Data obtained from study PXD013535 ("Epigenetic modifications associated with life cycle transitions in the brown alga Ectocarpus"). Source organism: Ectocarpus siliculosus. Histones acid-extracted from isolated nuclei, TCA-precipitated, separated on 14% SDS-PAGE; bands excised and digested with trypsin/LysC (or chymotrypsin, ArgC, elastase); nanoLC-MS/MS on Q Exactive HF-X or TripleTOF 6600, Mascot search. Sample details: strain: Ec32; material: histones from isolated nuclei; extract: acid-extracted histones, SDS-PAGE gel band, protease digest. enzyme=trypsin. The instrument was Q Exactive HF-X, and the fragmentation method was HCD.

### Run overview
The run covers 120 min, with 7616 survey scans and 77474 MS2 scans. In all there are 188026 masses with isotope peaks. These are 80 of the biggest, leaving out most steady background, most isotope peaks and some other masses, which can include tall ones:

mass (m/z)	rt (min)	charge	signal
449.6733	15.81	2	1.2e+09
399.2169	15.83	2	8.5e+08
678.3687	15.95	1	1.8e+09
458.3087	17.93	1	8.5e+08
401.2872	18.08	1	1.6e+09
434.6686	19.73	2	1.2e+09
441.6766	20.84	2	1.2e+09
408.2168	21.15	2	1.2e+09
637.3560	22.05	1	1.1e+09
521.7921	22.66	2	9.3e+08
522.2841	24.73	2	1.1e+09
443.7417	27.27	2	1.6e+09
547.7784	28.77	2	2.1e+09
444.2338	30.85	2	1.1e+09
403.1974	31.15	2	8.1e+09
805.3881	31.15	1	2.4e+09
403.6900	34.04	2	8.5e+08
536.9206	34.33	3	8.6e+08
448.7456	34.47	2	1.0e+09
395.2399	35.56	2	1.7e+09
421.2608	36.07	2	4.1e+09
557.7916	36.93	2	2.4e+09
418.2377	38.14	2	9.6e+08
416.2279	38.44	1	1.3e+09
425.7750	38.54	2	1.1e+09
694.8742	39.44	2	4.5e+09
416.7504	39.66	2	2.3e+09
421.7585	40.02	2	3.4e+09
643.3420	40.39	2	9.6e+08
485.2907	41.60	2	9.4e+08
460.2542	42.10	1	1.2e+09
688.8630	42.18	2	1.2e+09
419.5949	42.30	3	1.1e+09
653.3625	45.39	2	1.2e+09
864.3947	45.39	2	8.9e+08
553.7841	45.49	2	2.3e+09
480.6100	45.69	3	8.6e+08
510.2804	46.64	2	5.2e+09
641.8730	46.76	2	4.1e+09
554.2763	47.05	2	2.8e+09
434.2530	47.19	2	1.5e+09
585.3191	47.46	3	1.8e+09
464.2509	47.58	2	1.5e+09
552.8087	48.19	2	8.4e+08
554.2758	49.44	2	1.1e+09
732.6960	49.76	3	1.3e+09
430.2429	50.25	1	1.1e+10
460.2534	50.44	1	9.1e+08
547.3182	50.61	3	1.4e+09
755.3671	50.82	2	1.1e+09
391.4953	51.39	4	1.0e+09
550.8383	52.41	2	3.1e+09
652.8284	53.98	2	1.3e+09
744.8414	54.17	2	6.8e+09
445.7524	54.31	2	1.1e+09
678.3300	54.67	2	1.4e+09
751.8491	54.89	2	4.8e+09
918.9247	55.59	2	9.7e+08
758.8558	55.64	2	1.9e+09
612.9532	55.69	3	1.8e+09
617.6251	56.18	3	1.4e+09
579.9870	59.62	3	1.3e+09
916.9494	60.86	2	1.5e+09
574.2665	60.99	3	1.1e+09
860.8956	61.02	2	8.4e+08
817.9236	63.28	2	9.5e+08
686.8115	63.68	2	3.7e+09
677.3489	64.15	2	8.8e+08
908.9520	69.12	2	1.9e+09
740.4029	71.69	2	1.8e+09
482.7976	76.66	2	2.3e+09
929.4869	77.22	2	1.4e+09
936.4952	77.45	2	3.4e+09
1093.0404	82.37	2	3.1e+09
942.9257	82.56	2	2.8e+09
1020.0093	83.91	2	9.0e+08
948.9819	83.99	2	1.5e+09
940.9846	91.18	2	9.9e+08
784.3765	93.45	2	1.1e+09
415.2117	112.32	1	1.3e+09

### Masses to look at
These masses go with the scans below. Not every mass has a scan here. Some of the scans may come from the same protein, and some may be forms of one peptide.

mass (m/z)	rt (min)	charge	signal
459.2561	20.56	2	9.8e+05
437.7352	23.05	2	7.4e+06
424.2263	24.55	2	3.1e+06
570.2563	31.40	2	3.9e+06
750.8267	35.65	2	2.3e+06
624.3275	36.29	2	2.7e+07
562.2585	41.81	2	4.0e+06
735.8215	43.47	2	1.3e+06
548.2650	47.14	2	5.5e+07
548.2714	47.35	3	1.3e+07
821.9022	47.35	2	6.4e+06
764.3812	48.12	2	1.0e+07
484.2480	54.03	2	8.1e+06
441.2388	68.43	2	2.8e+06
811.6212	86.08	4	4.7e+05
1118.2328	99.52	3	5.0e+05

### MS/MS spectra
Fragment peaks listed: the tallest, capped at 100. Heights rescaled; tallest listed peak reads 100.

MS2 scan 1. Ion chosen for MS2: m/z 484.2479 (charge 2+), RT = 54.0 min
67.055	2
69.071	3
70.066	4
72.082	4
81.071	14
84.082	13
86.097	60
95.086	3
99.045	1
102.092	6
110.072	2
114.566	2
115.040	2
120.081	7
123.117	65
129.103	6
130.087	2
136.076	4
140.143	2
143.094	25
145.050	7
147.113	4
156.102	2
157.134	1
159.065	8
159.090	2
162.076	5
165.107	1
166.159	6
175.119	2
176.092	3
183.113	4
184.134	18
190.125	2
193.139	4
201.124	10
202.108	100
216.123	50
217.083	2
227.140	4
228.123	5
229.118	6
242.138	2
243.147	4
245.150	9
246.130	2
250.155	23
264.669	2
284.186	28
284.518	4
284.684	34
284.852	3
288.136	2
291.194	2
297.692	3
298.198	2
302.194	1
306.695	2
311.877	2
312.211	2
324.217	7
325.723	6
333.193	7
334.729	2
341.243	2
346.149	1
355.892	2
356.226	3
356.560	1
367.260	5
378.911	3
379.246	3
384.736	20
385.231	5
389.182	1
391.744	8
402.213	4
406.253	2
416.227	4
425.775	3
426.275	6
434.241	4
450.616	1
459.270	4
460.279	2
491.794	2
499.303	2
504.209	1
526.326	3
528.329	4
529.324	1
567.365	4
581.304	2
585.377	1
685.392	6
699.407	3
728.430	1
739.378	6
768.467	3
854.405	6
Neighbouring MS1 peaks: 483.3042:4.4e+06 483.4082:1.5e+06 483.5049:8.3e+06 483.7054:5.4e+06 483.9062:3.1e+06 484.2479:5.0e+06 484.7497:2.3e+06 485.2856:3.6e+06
Ranking:
1) IDGTFTWK - firm
Protein: Acetohydroxy-acid reductoisomerase (Esi_0021_0135, D7FQZ4)
Annotation: 86.097 (imm. L/I), 84.082 (imm. K-NH3), 201.124 (a2+), 333.193 (y2+), 120.081 (imm. F), 854.405 (y7+), 129.103 (y1-H2O+), 739.378 (y6+), 229.118 (b2+), 147.113 (y1+), 434.241 (y3+), 416.227 (y3-H2O+), 159.090 (imm. W), 130.087 (y1-NH3+), 581.304 (y4+)

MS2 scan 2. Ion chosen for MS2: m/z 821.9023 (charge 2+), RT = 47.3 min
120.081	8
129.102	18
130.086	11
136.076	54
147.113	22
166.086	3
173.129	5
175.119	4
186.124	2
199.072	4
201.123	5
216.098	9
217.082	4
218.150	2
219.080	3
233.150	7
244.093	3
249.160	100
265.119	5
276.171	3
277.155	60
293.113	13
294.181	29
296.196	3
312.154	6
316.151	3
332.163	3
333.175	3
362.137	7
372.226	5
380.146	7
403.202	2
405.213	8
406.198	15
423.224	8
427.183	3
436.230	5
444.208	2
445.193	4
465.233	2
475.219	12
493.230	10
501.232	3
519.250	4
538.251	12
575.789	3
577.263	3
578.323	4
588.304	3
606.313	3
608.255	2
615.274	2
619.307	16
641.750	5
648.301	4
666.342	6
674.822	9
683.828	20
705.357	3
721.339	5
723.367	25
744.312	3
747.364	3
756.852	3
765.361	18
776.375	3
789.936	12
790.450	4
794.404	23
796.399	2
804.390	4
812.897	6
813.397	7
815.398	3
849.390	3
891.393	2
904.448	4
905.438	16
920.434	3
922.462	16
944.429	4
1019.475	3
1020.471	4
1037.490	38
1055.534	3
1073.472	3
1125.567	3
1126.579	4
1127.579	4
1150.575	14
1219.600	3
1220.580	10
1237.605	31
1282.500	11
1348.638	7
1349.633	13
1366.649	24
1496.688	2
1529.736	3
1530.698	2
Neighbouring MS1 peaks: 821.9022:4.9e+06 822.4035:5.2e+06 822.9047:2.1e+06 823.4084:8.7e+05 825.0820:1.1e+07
Ranking:
1) LYESLDQAGKDEFK - firm
Protein: Acetohydroxy-acid reductoisomerase (Esi_0021_0135, D7FQZ4)
Annotation: 249.160 (a2+), 277.155 (b2+), 136.076 (imm. Y), 1037.490 (y9+), 1237.605 (y11+), 294.181 (y2+), 723.367 (y6+), 1366.649 (y12+), 794.404 (y7+), 147.113 (y1+), 683.828 (y12++), 765.361 (y13++), 129.102 (y1-H2O+), 905.438 (y8-NH3+), 619.307 (y11++), 922.462 (y8+), 406.198 (b3+), 1150.575 (y10+), 293.113 (int YE), 1349.633 (b12+), 538.251 (y4+), 475.219 (b4-H2O+), 130.086 (y1-NH3+), 493.230 (b4+), 1220.580 (b11+), 216.098 (int DQ-CO), 674.822 (y12-H2O++), 120.081 (imm. F), 405.213 (y3-H2O+), 423.224 (y3+), 813.397 (prec-H2O++ isotope), 362.137 (int YES-H2O), 380.146 (int YES), 1348.638 (y12-H2O+), 812.897 (prec-H2O++), 666.342 (y5+), 265.119 (int YE-CO), 201.123 (int SL), 173.129 (int SL-CO), 721.339 (b6+), 217.082 (int ES), 445.193 (int ESLD), 904.448 (y8-H2O+), 199.072 (int ES-H2O), 519.250 (y9++), 1020.471 (y9-NH3+), 756.852 (y13-NH3++), 1019.475 (y9-H2O+), 276.171 (y2-H2O+), 316.151 (int SLD), 588.304 (b5-H2O+), 575.789 (y10++), 244.093 (int DQ), 920.434 (b8+), 1219.600 (y11-H2O+), 606.313 (b5+), 705.357 (y6-H2O+), 444.208 (int SLDQ), 1496.688 (b13+), 186.124 (int GK), 465.233 (a4+)

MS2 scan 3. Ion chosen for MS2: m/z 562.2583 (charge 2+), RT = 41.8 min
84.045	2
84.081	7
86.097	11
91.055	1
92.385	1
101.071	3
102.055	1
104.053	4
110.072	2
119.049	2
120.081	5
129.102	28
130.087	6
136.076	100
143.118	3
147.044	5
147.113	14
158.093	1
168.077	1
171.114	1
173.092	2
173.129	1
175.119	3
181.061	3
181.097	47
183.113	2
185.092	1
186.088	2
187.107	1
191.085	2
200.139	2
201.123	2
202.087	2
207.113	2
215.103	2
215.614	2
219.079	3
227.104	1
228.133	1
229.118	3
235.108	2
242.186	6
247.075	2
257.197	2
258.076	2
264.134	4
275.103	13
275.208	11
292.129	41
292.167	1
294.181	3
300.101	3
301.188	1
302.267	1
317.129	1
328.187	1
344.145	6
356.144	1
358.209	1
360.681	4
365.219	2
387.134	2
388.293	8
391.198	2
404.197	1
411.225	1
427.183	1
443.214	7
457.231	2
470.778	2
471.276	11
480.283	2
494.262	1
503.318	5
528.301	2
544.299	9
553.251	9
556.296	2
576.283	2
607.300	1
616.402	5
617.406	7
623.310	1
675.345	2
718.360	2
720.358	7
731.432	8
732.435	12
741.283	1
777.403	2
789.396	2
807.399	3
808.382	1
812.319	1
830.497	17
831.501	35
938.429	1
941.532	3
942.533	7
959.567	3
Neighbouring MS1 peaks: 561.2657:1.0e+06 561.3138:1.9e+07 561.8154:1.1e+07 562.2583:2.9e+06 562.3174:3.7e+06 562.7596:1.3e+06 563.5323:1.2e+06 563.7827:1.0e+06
Ranking:
1) QGMSPEEAFK - good
Protein: Acetohydroxy-acid reductoisomerase (Esi_0021_0135, D7FQZ4)
Annotation: 129.102 (y1-H2O+), 147.113 (y1+), 553.251 (prec-H2O++), 720.358 (y6+), 84.081 (imm. K-NH3), 130.087 (y1-NH3+), 120.081 (imm. F), 360.681 (y6++), 104.053 (imm. M), 300.101 (b3-NH3+), 101.071 (a1+), 294.181 (y2+), 84.045 (imm. E-H2O), 387.134 (b4-NH3+), 365.219 (y3+), 186.088 (b2+), 102.055 (imm. E), 404.197 (y7++), 938.429 (y8+), 494.262 (y4+), 168.077 (b2-H2O+), 623.310 (y5+), 158.093 (a2+), 812.319 (b8-H2O+), 317.129 (b3+), 741.283 (b7-H2O+)
Further peaks fit a co-eluting peptide: YQVDIDLKK [z=2] - 275.208 (y2+), 292.129 (b2+), 388.293 (y3+), 391.198 (b3+), 503.318 (y4+), 616.402 (y5+), 731.432 (y6+), 830.497 (y7+)

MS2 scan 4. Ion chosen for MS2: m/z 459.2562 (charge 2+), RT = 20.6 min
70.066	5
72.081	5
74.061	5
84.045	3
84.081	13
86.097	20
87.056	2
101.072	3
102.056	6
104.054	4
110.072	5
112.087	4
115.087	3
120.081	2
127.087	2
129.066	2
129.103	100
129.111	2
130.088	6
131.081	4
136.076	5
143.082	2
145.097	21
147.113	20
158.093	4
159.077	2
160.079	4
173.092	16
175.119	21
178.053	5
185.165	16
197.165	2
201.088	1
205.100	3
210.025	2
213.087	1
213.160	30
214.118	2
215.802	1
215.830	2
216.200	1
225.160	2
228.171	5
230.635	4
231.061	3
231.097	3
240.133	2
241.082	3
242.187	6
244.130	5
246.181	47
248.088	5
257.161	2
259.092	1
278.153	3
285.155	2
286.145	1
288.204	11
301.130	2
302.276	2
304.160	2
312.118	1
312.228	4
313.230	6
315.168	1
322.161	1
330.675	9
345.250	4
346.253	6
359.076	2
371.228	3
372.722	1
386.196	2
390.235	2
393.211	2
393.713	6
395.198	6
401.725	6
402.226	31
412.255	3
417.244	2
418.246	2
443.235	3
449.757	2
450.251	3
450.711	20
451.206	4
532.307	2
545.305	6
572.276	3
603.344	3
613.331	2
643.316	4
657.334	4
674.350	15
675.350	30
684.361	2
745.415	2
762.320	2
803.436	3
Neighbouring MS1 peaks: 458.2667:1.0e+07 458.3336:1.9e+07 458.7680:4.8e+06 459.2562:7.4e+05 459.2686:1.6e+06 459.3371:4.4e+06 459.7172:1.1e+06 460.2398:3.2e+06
Ranking:
1) TAAAAAEKGK - tentative
Protein: ATP-dependent RNA helicase (Esi_0046_0082, D7G1X1), if the peptide is right
Annotation: 129.103 (y1-H2O+), 145.097 (a2+), 147.113 (y1+), 173.092 (b2+), 84.081 (imm. K-NH3), 130.088 (y1-NH3+), 102.056 (imm. E), 244.130 (b3+), 74.061 (a1+), 84.045 (imm. E-H2O), 603.344 (y6+), 450.251 (prec-H2O++), 745.415 (y8+), 386.196 (b5+), 532.307 (y5+), 315.168 (b4+)

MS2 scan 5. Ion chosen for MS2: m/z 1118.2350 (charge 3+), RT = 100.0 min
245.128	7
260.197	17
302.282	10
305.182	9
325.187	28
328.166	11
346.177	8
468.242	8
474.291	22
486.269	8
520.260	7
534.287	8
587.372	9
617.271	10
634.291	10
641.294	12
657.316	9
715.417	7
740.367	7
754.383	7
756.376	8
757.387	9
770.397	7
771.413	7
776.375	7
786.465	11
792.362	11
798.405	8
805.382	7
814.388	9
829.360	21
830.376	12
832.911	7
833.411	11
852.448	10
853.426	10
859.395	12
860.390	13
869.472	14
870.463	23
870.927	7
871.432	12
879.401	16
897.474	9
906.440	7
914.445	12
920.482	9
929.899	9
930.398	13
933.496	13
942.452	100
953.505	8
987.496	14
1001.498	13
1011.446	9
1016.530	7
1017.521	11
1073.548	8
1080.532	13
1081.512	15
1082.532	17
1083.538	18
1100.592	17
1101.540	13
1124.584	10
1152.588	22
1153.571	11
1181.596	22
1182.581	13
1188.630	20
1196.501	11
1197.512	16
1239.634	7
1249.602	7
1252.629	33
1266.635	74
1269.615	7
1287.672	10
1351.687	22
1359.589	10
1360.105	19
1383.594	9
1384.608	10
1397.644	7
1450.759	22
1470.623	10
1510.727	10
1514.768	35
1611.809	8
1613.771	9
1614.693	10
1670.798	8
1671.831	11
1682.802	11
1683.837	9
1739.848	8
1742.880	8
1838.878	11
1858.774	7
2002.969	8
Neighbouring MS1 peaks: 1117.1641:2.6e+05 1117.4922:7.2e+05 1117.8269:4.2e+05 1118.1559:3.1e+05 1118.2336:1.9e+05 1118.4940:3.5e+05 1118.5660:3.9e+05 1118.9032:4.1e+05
Ranking:
1) ADRVEEEIPLNPFTAGVYVATM[Oxidation]M[Oxidation]AQIDVLK - firm
Protein: Acetohydroxy-acid reductoisomerase (Esi_0021_0135, D7FQZ4)
Annotation: 942.452 (b8+), 1266.635 (b11+), 1514.768 (y13+), 1252.629 (y11+), 325.187 (int PLN), 1181.596 (y10+), 1351.687 (y12+), 474.291 (y4+), 1152.588 (b10+), 1450.759 (y13-CH4SO+), 829.360 (b7+), 1188.630 (y11-CH4SO+), 260.197 (y2+), 1001.498 (b18++), 933.496 (y8+), 1080.532 (y9+), 871.432 (y16++), 786.465 (y7+), 328.166 (int PFT-H2O), 833.411 (b15-NH3++), 1510.727 (b13+), 587.372 (y5+), 346.177 (int PFT), 1611.809 (b14+), 1739.848 (b16+), 798.405 (y14-H2O++), 1249.602 (b11-NH3+), 832.911 (b15-H2O++), 520.260 (b9++)
Further peaks fit a co-eluting peptide: NVEGSFPGDFTLGGNPFGSSWDAMSEETQASK [z=3] - 305.182 (y3+), 534.287 (y5+), 879.401 (y8+), 1196.501 (y11+)

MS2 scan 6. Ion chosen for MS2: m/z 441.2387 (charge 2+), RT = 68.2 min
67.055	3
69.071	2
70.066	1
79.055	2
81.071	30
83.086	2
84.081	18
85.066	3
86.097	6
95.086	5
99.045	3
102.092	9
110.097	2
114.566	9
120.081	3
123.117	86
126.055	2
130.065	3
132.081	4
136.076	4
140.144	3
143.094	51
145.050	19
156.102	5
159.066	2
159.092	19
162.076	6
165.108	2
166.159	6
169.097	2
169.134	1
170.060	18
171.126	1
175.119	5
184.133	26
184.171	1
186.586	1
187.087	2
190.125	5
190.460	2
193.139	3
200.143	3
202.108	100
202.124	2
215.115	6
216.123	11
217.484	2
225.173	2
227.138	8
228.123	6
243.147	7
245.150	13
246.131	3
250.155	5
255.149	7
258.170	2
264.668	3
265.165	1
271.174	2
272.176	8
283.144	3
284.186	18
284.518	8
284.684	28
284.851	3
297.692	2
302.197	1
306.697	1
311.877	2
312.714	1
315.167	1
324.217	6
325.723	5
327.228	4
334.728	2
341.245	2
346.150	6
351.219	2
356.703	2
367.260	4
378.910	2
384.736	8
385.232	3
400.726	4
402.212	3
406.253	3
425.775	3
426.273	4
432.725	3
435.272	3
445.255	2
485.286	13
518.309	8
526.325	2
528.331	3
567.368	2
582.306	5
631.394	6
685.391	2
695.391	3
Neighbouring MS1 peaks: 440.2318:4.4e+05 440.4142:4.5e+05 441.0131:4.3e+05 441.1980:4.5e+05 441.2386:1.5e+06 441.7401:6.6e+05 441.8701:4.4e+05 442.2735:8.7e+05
Ranking: unknown

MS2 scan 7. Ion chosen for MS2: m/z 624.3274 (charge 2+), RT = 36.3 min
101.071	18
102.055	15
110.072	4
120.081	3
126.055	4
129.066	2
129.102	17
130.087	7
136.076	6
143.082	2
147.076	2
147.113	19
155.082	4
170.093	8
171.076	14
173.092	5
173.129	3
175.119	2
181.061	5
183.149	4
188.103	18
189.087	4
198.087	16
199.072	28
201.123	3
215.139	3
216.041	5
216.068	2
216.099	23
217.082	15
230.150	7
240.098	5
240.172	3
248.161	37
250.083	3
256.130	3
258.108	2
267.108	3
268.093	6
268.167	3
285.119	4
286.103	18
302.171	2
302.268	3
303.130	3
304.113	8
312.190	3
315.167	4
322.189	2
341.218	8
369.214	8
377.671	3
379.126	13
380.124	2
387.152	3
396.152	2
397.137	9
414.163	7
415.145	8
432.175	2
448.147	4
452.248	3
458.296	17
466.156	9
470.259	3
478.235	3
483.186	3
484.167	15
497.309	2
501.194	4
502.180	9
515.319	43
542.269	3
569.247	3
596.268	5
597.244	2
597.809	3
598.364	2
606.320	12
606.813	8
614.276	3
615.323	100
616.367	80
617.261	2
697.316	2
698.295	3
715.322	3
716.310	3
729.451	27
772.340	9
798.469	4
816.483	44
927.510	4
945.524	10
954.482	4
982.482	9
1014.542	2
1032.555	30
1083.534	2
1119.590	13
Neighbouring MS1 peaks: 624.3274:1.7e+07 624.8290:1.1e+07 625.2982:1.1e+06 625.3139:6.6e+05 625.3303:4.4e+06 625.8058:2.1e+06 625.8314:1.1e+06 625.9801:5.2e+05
Ranking:
1) QSSESITGPITK - firm
Protein: Acetohydroxy-acid reductoisomerase (Esi_0021_0135, D7FQZ4)
Annotation: 615.323 (prec-H2O++), 616.367 (y6+), 816.483 (y8+), 515.319 (y5+), 248.161 (y2+), 1032.555 (y10+), 199.072 (b2-NH3+), 729.451 (y7+), 216.099 (b2+), 147.113 (y1+), 101.071 (a1+), 188.103 (a2+), 286.103 (b3-NH3+), 129.102 (y1-H2O+), 458.296 (y4+), 198.087 (b2-H2O+), 217.082 (int SE), 102.055 (imm. E), 1119.590 (y11+), 945.524 (y9+), 502.180 (b5-NH3+), 982.482 (b10-H2O+), 415.145 (b4-NH3+), 369.214 (int ITGP), 304.113 (int SSE), 414.163 (b4-H2O+), 130.087 (y1-NH3+), 230.150 (y2-H2O+), 285.119 (b3-H2O+), 189.087 (int SE-CO), 927.510 (y9-H2O+), 501.194 (b5-H2O+), 155.082 (int GP), 798.469 (y8-H2O+), 173.129 (int SI-CO), 614.276 (b6-H2O+), 215.139 (int IT), 268.167 (int GPI), 716.310 (b7-NH3+), 303.130 (b3+), 715.322 (b7-H2O+), 256.130 (int TGP), 201.123 (int SI), 312.190 (int PIT), 497.309 (y5-H2O+), 1083.534 (b11-H2O+), 432.175 (b4+), 1014.542 (y10-H2O+), 302.171 (int SIT)

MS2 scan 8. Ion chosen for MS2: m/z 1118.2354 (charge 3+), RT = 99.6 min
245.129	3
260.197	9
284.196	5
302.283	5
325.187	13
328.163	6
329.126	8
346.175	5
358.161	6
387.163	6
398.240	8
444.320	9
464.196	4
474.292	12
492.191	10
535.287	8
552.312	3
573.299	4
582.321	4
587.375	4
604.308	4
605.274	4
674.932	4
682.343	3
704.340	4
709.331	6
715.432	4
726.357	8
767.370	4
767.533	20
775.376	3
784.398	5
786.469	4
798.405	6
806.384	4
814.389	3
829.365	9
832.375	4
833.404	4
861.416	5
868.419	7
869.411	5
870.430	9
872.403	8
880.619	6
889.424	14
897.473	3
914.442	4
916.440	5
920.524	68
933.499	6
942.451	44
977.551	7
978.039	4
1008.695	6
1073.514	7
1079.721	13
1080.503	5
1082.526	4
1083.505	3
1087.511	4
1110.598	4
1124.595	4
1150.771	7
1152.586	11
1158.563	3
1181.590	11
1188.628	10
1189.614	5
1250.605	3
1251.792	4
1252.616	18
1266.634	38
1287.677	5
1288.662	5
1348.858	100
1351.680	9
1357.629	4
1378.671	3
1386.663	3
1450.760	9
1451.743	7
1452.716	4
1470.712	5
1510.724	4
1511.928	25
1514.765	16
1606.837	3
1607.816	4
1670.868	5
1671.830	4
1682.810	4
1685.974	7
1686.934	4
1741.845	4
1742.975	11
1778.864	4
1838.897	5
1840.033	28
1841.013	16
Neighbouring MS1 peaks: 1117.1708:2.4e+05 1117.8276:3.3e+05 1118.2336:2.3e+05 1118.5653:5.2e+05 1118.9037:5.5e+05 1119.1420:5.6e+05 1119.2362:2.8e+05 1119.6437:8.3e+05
The same precursor as scan 5 and at about the same time. Shared peaks include scan 5's y4+, y5+, y7+, y8+, y10+, y11+, y12+ and y13+.
Ranking:
1) ADRVEEEIPLNPFTAGVYVATM[Oxidation]M[Oxidation]AQIDVLK - firm
Protein: Acetohydroxy-acid reductoisomerase (Esi_0021_0135, D7FQZ4)
Annotation: 942.451 (b8+), 1266.634 (b11+), 1252.616 (y11+), 1514.765 (y13+), 325.187 (int PLN), 474.292 (y4+), 1152.586 (b10+), 1181.590 (y10+), 1188.628 (y11-CH4SO+), 829.365 (b7+), 1351.680 (y12+), 870.430 (b16++), 260.197 (y2+), 1450.760 (y13-CH4SO+), 328.163 (int PFT-H2O), 358.161 (int VEE), 933.499 (y8+), 798.405 (y14-H2O++), 1670.868 (y15+), 346.175 (int PFT), 861.416 (b16-H2O++), 1838.897 (b17+), 1682.810 (b15+), 833.404 (b15-NH3++), 1510.724 (b13+), 587.375 (y5+), 573.299 (int PFTAGV), 715.432 (y6+), 786.469 (y7+), 1124.595 (a10+), 682.343 (b12++), 1606.837 (y15-CH4SO+)

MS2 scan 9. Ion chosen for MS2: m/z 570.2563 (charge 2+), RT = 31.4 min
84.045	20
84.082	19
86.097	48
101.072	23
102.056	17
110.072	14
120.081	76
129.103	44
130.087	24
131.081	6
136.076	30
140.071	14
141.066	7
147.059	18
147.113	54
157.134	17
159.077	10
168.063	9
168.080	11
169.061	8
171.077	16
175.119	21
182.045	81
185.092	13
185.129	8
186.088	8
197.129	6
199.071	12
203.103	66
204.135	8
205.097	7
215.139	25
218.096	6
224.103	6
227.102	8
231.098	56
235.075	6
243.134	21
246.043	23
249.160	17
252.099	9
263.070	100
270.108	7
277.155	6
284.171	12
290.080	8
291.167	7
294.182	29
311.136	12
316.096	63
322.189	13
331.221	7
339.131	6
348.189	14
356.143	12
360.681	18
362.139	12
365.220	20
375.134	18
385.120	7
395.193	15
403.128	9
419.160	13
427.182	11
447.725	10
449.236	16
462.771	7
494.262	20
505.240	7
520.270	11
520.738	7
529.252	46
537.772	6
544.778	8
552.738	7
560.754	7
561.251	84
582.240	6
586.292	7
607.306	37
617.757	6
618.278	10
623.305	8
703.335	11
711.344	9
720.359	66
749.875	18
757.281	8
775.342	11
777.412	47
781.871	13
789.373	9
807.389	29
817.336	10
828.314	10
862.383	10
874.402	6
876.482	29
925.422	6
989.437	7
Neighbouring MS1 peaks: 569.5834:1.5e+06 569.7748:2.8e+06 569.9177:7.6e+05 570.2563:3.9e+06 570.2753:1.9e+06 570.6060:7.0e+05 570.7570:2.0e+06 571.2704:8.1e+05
Against scan 3, this peptide measures about 16.00 Da heavier. Shared peaks include scan 3's b2+, y1+, y2+, y3+, y4+, y5+, y6+ and y6++.
Ranking:
1) QGM[Oxidation]SPEEAFK - firm
Protein: Acetohydroxy-acid reductoisomerase (Esi_0021_0135, D7FQZ4)
Annotation: 561.251 (prec-H2O++), 120.081 (imm. F), 720.359 (y6+), 316.096 (b3-NH3+), 147.113 (y1+), 129.103 (y1-H2O+), 807.389 (y7+), 294.182 (y2+), 130.087 (y1-NH3+), 101.072 (a1+), 365.220 (y3+), 494.262 (y4+), 84.045 (imm. E-H2O), 84.082 (imm. K-NH3), 360.681 (y6++), 102.056 (imm. E), 395.193 (y7-H2O++), 348.189 (y3-NH3+), 356.143 (int PEE), 427.182 (int PEEA), 703.335 (y6-NH3+), 168.080 (b2-H2O+), 828.314 (b8-H2O+), 789.373 (y7-H2O+), 403.128 (b4-NH3+), 757.281 (b7-H2O+), 623.305 (y5+), 186.088 (b2+), 169.061 (b2-NH3+), 277.155 (y2-NH3+)

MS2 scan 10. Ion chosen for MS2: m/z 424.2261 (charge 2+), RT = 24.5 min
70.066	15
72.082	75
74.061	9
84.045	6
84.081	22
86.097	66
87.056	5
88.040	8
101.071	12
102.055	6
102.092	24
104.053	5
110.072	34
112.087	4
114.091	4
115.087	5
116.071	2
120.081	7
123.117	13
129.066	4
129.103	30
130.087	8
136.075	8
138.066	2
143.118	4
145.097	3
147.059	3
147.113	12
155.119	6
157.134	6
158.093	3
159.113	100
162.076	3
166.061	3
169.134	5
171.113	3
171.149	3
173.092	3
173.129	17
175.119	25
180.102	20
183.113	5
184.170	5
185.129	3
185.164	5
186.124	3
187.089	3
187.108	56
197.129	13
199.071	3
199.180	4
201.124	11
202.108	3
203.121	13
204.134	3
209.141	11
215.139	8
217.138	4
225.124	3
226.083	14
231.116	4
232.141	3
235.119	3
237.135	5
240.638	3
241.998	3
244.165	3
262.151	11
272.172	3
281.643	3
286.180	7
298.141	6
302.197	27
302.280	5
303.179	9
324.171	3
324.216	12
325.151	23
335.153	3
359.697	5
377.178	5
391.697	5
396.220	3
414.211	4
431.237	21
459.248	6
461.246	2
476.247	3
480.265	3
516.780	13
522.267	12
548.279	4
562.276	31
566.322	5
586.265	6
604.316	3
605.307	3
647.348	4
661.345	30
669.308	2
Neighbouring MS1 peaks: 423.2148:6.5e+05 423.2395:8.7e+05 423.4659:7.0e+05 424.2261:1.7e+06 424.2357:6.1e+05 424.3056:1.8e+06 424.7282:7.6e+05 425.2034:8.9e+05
Ranking:
1) SVVMQGAR - firm
Protein: Acetohydroxy-acid reductoisomerase (Esi_0021_0135, D7FQZ4)
Annotation: 159.113 (a2+), 72.082 (imm. V), 187.108 (b2+), 562.276 (y5+), 661.345 (y6+), 175.119 (y1+), 431.237 (y4+), 101.071 (imm. Q), 303.179 (y3+), 286.180 (b3+), 84.045 (imm. Q-NH3), 104.053 (imm. M), 414.211 (y4-NH3+), 112.087 (imm. R-NH3), 281.643 (y5++), 158.093 (y1-NH3+)

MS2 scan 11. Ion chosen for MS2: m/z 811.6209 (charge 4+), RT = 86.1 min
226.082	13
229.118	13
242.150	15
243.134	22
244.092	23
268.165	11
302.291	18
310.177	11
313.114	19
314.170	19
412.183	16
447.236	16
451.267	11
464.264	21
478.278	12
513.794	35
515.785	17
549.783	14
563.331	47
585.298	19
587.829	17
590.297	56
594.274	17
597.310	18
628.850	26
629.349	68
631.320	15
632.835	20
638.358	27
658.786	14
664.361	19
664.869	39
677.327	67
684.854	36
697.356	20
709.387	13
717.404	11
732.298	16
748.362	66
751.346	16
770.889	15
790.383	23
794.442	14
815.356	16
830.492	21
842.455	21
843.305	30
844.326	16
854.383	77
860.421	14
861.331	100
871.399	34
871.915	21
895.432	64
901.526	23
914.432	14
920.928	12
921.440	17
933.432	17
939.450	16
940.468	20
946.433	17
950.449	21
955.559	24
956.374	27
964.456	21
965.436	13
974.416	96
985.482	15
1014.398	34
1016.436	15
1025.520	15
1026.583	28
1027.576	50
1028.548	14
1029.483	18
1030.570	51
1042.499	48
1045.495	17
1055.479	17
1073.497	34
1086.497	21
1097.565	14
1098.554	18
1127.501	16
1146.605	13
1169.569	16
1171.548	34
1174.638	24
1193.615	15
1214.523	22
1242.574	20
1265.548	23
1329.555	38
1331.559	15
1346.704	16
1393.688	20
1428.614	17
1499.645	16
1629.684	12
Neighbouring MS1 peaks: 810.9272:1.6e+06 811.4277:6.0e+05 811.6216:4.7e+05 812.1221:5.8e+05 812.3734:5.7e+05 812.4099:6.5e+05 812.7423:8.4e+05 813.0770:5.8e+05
Ranking:
1) EGGHSYTEIVNESVIEAVDSLC[Carbamidomethyl]PYM[Oxidation]HYK - firm
Protein: Acetohydroxy-acid reductoisomerase (Esi_0021_0135, D7FQZ4)
Annotation: 861.331 (b8+), 974.416 (b9+), 854.383 (y6+), 1329.555 (y10+), 871.399 (y14++), 1073.497 (b10+), 1014.398 (y7+), 790.383 (y6-CH4SO+), 244.092 (b3+), 1214.523 (y9+), 964.456 (y16++), 314.170 (int IEA), 1045.495 (a10+), 594.274 (y4+), 1055.479 (b10-H2O+), 1428.614 (y11+), 732.298 (b7+), 447.236 (y3+), 1127.501 (y8+), 1499.645 (y12+), 658.786 (b12++), 226.082 (b3-H2O+), 920.928 (y15++), 310.177 (y2+)

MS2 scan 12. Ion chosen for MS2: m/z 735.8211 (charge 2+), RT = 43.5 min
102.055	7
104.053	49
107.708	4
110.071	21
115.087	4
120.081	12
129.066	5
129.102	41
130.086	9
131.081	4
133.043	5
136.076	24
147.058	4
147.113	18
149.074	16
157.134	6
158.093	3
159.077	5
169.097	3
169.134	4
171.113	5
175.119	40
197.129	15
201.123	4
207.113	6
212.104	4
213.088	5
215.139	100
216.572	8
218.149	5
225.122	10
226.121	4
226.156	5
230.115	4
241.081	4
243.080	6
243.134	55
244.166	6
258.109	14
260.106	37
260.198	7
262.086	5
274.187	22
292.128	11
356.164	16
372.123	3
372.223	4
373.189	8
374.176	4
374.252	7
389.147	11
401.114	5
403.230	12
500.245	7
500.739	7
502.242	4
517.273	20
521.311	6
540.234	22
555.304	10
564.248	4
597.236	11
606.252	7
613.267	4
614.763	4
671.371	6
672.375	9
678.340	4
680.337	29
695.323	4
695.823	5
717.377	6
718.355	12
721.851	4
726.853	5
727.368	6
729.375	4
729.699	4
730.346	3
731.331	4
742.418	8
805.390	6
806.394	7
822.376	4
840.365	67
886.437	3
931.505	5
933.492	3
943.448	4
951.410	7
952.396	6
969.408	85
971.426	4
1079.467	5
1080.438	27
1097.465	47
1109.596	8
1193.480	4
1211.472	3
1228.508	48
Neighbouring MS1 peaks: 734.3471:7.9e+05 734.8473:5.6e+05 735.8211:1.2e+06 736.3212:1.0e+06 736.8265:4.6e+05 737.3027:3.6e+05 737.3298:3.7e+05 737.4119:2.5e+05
Ranking:
1) EIMQEC[Carbamidomethyl]YNEVR - firm
Protein: Acetohydroxy-acid reductoisomerase (Esi_0021_0135, D7FQZ4)
Annotation: 215.139 (a2+), 969.408 (y7+), 840.365 (y6+), 243.134 (b2+), 104.053 (imm. M), 1228.508 (y9+), 1097.465 (y8+), 175.119 (y1+), 260.106 (int MQ), 680.337 (y5+), 1080.438 (y8-NH3+), 136.076 (imm. Y), 274.187 (y2+), 540.234 (y8-H2O++), 517.273 (y4+), 356.164 (b3-H2O+), 258.109 (int QE), 403.230 (y3+), 389.147 (int MQE), 225.122 (b2-H2O+), 373.189 (int IMQ), 500.245 (y4-NH3+), 102.055 (a1+), 133.043 (imm. C(cam)), 1079.467 (y8-H2O+), 230.115 (int QE-CO), 613.267 (b5-H2O+), 614.763 (y9++), 374.176 (b3+), 1211.472 (y9-NH3+), 158.093 (y1-NH3+)

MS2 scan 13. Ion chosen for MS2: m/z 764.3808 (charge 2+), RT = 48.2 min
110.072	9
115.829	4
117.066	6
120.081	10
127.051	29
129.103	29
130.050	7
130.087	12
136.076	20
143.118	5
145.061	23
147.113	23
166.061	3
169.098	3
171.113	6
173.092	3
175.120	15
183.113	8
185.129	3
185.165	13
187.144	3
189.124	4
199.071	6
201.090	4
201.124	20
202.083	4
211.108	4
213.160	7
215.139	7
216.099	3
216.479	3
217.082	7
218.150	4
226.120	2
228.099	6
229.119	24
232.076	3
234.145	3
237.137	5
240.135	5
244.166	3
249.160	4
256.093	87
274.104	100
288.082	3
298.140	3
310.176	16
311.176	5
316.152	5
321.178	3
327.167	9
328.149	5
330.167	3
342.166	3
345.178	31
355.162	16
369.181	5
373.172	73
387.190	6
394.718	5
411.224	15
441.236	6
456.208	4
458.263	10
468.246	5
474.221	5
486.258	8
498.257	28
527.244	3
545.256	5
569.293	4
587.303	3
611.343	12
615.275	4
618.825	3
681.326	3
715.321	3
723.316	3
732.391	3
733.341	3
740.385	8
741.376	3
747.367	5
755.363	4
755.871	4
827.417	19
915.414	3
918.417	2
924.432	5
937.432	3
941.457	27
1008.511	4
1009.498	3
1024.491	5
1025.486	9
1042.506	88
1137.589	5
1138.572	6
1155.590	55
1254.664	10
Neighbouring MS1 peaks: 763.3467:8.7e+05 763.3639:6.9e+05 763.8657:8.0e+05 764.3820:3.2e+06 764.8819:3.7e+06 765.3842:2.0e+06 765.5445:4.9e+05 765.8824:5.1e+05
Ranking: unidentified

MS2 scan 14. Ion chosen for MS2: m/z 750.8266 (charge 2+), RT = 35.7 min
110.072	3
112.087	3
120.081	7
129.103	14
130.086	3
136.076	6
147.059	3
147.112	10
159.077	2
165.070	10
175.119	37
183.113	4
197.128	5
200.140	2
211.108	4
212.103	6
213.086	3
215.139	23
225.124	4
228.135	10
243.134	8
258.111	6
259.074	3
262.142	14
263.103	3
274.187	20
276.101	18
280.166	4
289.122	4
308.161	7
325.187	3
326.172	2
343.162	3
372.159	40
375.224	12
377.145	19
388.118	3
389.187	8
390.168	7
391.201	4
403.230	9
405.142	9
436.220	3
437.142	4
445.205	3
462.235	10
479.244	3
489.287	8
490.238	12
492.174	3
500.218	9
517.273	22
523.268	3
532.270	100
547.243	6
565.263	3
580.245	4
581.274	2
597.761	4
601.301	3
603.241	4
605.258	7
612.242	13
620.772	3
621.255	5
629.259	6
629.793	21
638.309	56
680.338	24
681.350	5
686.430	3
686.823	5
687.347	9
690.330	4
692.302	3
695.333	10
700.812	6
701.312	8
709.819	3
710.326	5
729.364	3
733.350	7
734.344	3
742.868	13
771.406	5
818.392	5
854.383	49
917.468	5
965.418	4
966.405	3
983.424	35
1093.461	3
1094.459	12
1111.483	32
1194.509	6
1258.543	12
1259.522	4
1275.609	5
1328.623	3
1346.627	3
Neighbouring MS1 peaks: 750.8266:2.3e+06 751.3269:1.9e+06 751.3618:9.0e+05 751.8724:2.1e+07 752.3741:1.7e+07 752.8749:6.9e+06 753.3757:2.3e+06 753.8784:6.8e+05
Against scan 12, the neutral mass is about 30.01 Da heavier. The peaks in common include that scan's b2+, y1+, y2+, y3+, y4+ and y5+.
Ranking:
1) EIM[Oxidation]QEC[Propionamide]YNEVR - good
Protein: Acetohydroxy-acid reductoisomerase (Esi_0021_0135, D7FQZ4)
Annotation: 854.383 (y6+), 372.159 (b3-H2O+), 175.119 (y1+), 983.424 (y7+), 1111.483 (y8+), 680.338 (y5+), 215.139 (a2+), 517.273 (y4+), 274.187 (y2+), 1094.459 (y8-NH3+), 500.218 (b4-H2O+), 403.230 (y3+), 405.142 (int M[Oxidation]QE), 389.187 (int IM[Oxidation]Q), 243.134 (b2+), 390.168 (b3+), 629.259 (b5-H2O+), 547.243 (y8-H2O++), 136.076 (imm. Y), 621.255 (y9-NH3++), 965.418 (y7-H2O+), 225.124 (b2-H2O+), 966.405 (y7-NH3+), 112.087 (imm. R-NH3), 343.162 (int NEV), 326.172 (b3-CH4SO+)

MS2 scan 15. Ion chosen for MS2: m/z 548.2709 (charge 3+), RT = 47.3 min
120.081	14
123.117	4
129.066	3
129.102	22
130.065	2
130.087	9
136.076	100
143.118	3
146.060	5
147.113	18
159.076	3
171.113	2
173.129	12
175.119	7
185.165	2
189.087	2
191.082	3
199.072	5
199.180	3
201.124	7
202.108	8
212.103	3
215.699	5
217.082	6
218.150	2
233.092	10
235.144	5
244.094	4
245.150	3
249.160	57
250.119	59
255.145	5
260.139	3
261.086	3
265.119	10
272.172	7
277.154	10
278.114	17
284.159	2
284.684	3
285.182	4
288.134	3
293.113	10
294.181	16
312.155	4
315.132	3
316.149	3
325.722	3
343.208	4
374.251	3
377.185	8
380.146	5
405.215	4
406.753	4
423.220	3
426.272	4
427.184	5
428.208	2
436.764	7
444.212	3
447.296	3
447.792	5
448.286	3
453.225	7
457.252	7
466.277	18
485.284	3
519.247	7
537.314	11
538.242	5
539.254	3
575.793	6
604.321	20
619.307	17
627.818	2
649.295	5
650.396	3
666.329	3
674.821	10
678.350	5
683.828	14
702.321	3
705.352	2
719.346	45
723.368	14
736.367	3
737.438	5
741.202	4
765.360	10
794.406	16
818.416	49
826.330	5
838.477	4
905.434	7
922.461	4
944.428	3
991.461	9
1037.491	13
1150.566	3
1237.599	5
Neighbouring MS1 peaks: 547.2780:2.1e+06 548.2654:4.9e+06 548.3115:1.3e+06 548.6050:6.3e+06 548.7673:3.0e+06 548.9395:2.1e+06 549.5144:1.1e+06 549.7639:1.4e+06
The same neutral mass as scan 2, in a different charge state and at about the same time. Recurring here: scan 2's y9+, y9++, y10+, y10++, y11+, y11++, y12++ and y13++.
Ranking:
1) LYESLDQAGKDEFK - firm
Protein: Acetohydroxy-acid reductoisomerase (Esi_0021_0135, D7FQZ4)
Annotation: 136.076 (imm. Y), 249.160 (a2+), 129.102 (y1-H2O+), 147.113 (y1+), 619.307 (y11++), 794.406 (y7+), 294.181 (y2+), 723.368 (y6+), 120.081 (imm. F), 683.828 (y12++), 1037.491 (y9+), 173.129 (int SL-CO), 674.821 (y12-H2O++), 277.154 (b2+), 293.113 (int YE), 265.119 (int YE-CO), 765.360 (y13++), 130.087 (y1-NH3+), 905.434 (y8-NH3+), 453.225 (y8-NH3++), 519.247 (y9++), 201.124 (int SL), 217.082 (int ES), 575.793 (y10++), 199.072 (int ES-H2O), 1237.599 (y11+), 380.146 (int YES), 922.461 (y8+), 244.094 (int DQ), 405.215 (y3-H2O+), 423.220 (y3+), 1150.566 (y10+), 129.066 (int AG), 315.132 (int DQA), 316.149 (int SLD), 444.212 (int SLDQ), 705.352 (y6-H2O+), 189.087 (int ES-CO)
Further peaks fit a co-eluting peptide: NYVDFNAPR [z=2] - 175.119 (y1+), 272.172 (y2+), 278.114 (b2+), 343.208 (y3+), 377.185 (b3+), 457.252 (y4+), 604.321 (y5+), 719.346 (y6+), 818.416 (y7+)

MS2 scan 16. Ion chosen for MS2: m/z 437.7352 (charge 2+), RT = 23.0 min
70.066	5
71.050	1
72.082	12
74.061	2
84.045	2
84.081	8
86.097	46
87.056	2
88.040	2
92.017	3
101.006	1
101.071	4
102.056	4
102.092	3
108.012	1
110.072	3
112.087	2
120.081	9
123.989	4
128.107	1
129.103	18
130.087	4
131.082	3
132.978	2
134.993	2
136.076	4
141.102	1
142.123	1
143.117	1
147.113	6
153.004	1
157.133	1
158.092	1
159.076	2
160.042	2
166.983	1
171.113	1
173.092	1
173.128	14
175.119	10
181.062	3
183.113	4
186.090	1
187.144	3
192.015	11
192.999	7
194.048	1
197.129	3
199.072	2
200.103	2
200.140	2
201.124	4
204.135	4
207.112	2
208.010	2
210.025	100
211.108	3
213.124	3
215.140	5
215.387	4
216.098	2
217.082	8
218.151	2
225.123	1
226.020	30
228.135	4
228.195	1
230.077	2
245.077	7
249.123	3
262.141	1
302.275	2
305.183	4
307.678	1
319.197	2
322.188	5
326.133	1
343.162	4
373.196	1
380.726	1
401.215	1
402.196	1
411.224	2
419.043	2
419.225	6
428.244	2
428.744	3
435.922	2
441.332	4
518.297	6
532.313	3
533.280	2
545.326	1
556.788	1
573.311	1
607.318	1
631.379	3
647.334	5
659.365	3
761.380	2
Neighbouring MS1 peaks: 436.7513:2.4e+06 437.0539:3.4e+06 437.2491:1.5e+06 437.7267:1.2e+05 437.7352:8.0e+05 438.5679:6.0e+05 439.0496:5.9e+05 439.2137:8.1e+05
Ranking:
1) LNDINTGK - firm
Protein: Acetohydroxy-acid reductoisomerase (Esi_0021_0135, D7FQZ4)
Annotation: 86.097 (imm. L/I), 129.103 (y1-H2O+), 84.081 (imm. K-NH3), 147.113 (y1+), 419.225 (y4+), 647.334 (y6+), 228.135 (b2+), 130.087 (y1-NH3+), 343.162 (b3+), 305.183 (y3+), 204.135 (y2+), 211.108 (b2-NH3+), 532.313 (y5+), 761.380 (y7+), 200.140 (a2+), 88.040 (imm. D), 74.061 (imm. T), 87.056 (imm. N), 326.133 (b3-NH3+), 402.196 (y4-NH3+), 401.215 (y4-H2O+)

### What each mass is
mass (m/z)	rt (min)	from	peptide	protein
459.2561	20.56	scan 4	TAAAAAEKGK (only a guess)	ATP-dependent RNA helicase (D7G1X1), if the peptide is right
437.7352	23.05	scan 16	LNDINTGK	Acetohydroxy-acid reductoisomerase (D7FQZ4)
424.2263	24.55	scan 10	SVVMQGAR	Acetohydroxy-acid reductoisomerase (D7FQZ4)
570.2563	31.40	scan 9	QGM[Oxidation]SPEEAFK	Acetohydroxy-acid reductoisomerase (D7FQZ4)
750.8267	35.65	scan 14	EIM[Oxidation]QEC[Propionamide]YNEVR	Acetohydroxy-acid reductoisomerase (D7FQZ4)
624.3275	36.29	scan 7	QSSESITGPITK	Acetohydroxy-acid reductoisomerase (D7FQZ4)
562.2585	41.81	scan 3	QGMSPEEAFK	Acetohydroxy-acid reductoisomerase (D7FQZ4)
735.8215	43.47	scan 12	EIMQEC[Carbamidomethyl]YNEVR	Acetohydroxy-acid reductoisomerase (D7FQZ4)
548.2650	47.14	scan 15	LYESLDQAGKDEFK	Acetohydroxy-acid reductoisomerase (D7FQZ4)
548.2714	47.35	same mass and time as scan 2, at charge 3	LYESLDQAGKDEFK	Acetohydroxy-acid reductoisomerase (D7FQZ4)
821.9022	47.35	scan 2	LYESLDQAGKDEFK	Acetohydroxy-acid reductoisomerase (D7FQZ4)
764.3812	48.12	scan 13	unknown	-
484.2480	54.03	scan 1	IDGTFTWK	Acetohydroxy-acid reductoisomerase (D7FQZ4)
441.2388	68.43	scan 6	unknown	-
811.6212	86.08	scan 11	EGGHSYTEIVNESVIEAVDSLC[Carbamidomethyl]PYM[Oxidation]HYK	Acetohydroxy-acid reductoisomerase (D7FQZ4)
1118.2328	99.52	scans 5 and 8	ADRVEEEIPLNPFTAGVYVATM[Oxidation]M[Oxidation]AQIDVLK	Acetohydroxy-acid reductoisomerase (D7FQZ4)

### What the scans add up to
- Scans 1, 2, 3, 5, 7, 8, 9, 10, 11, 12, 14, 15 and 16: 9 peptides of Acetohydroxy-acid reductoisomerase (Esi_0021_0135, D7FQZ4). These scans cover residues 321-342, 352-365, 377-387, 394-417 and 424-481 of its 566 residues.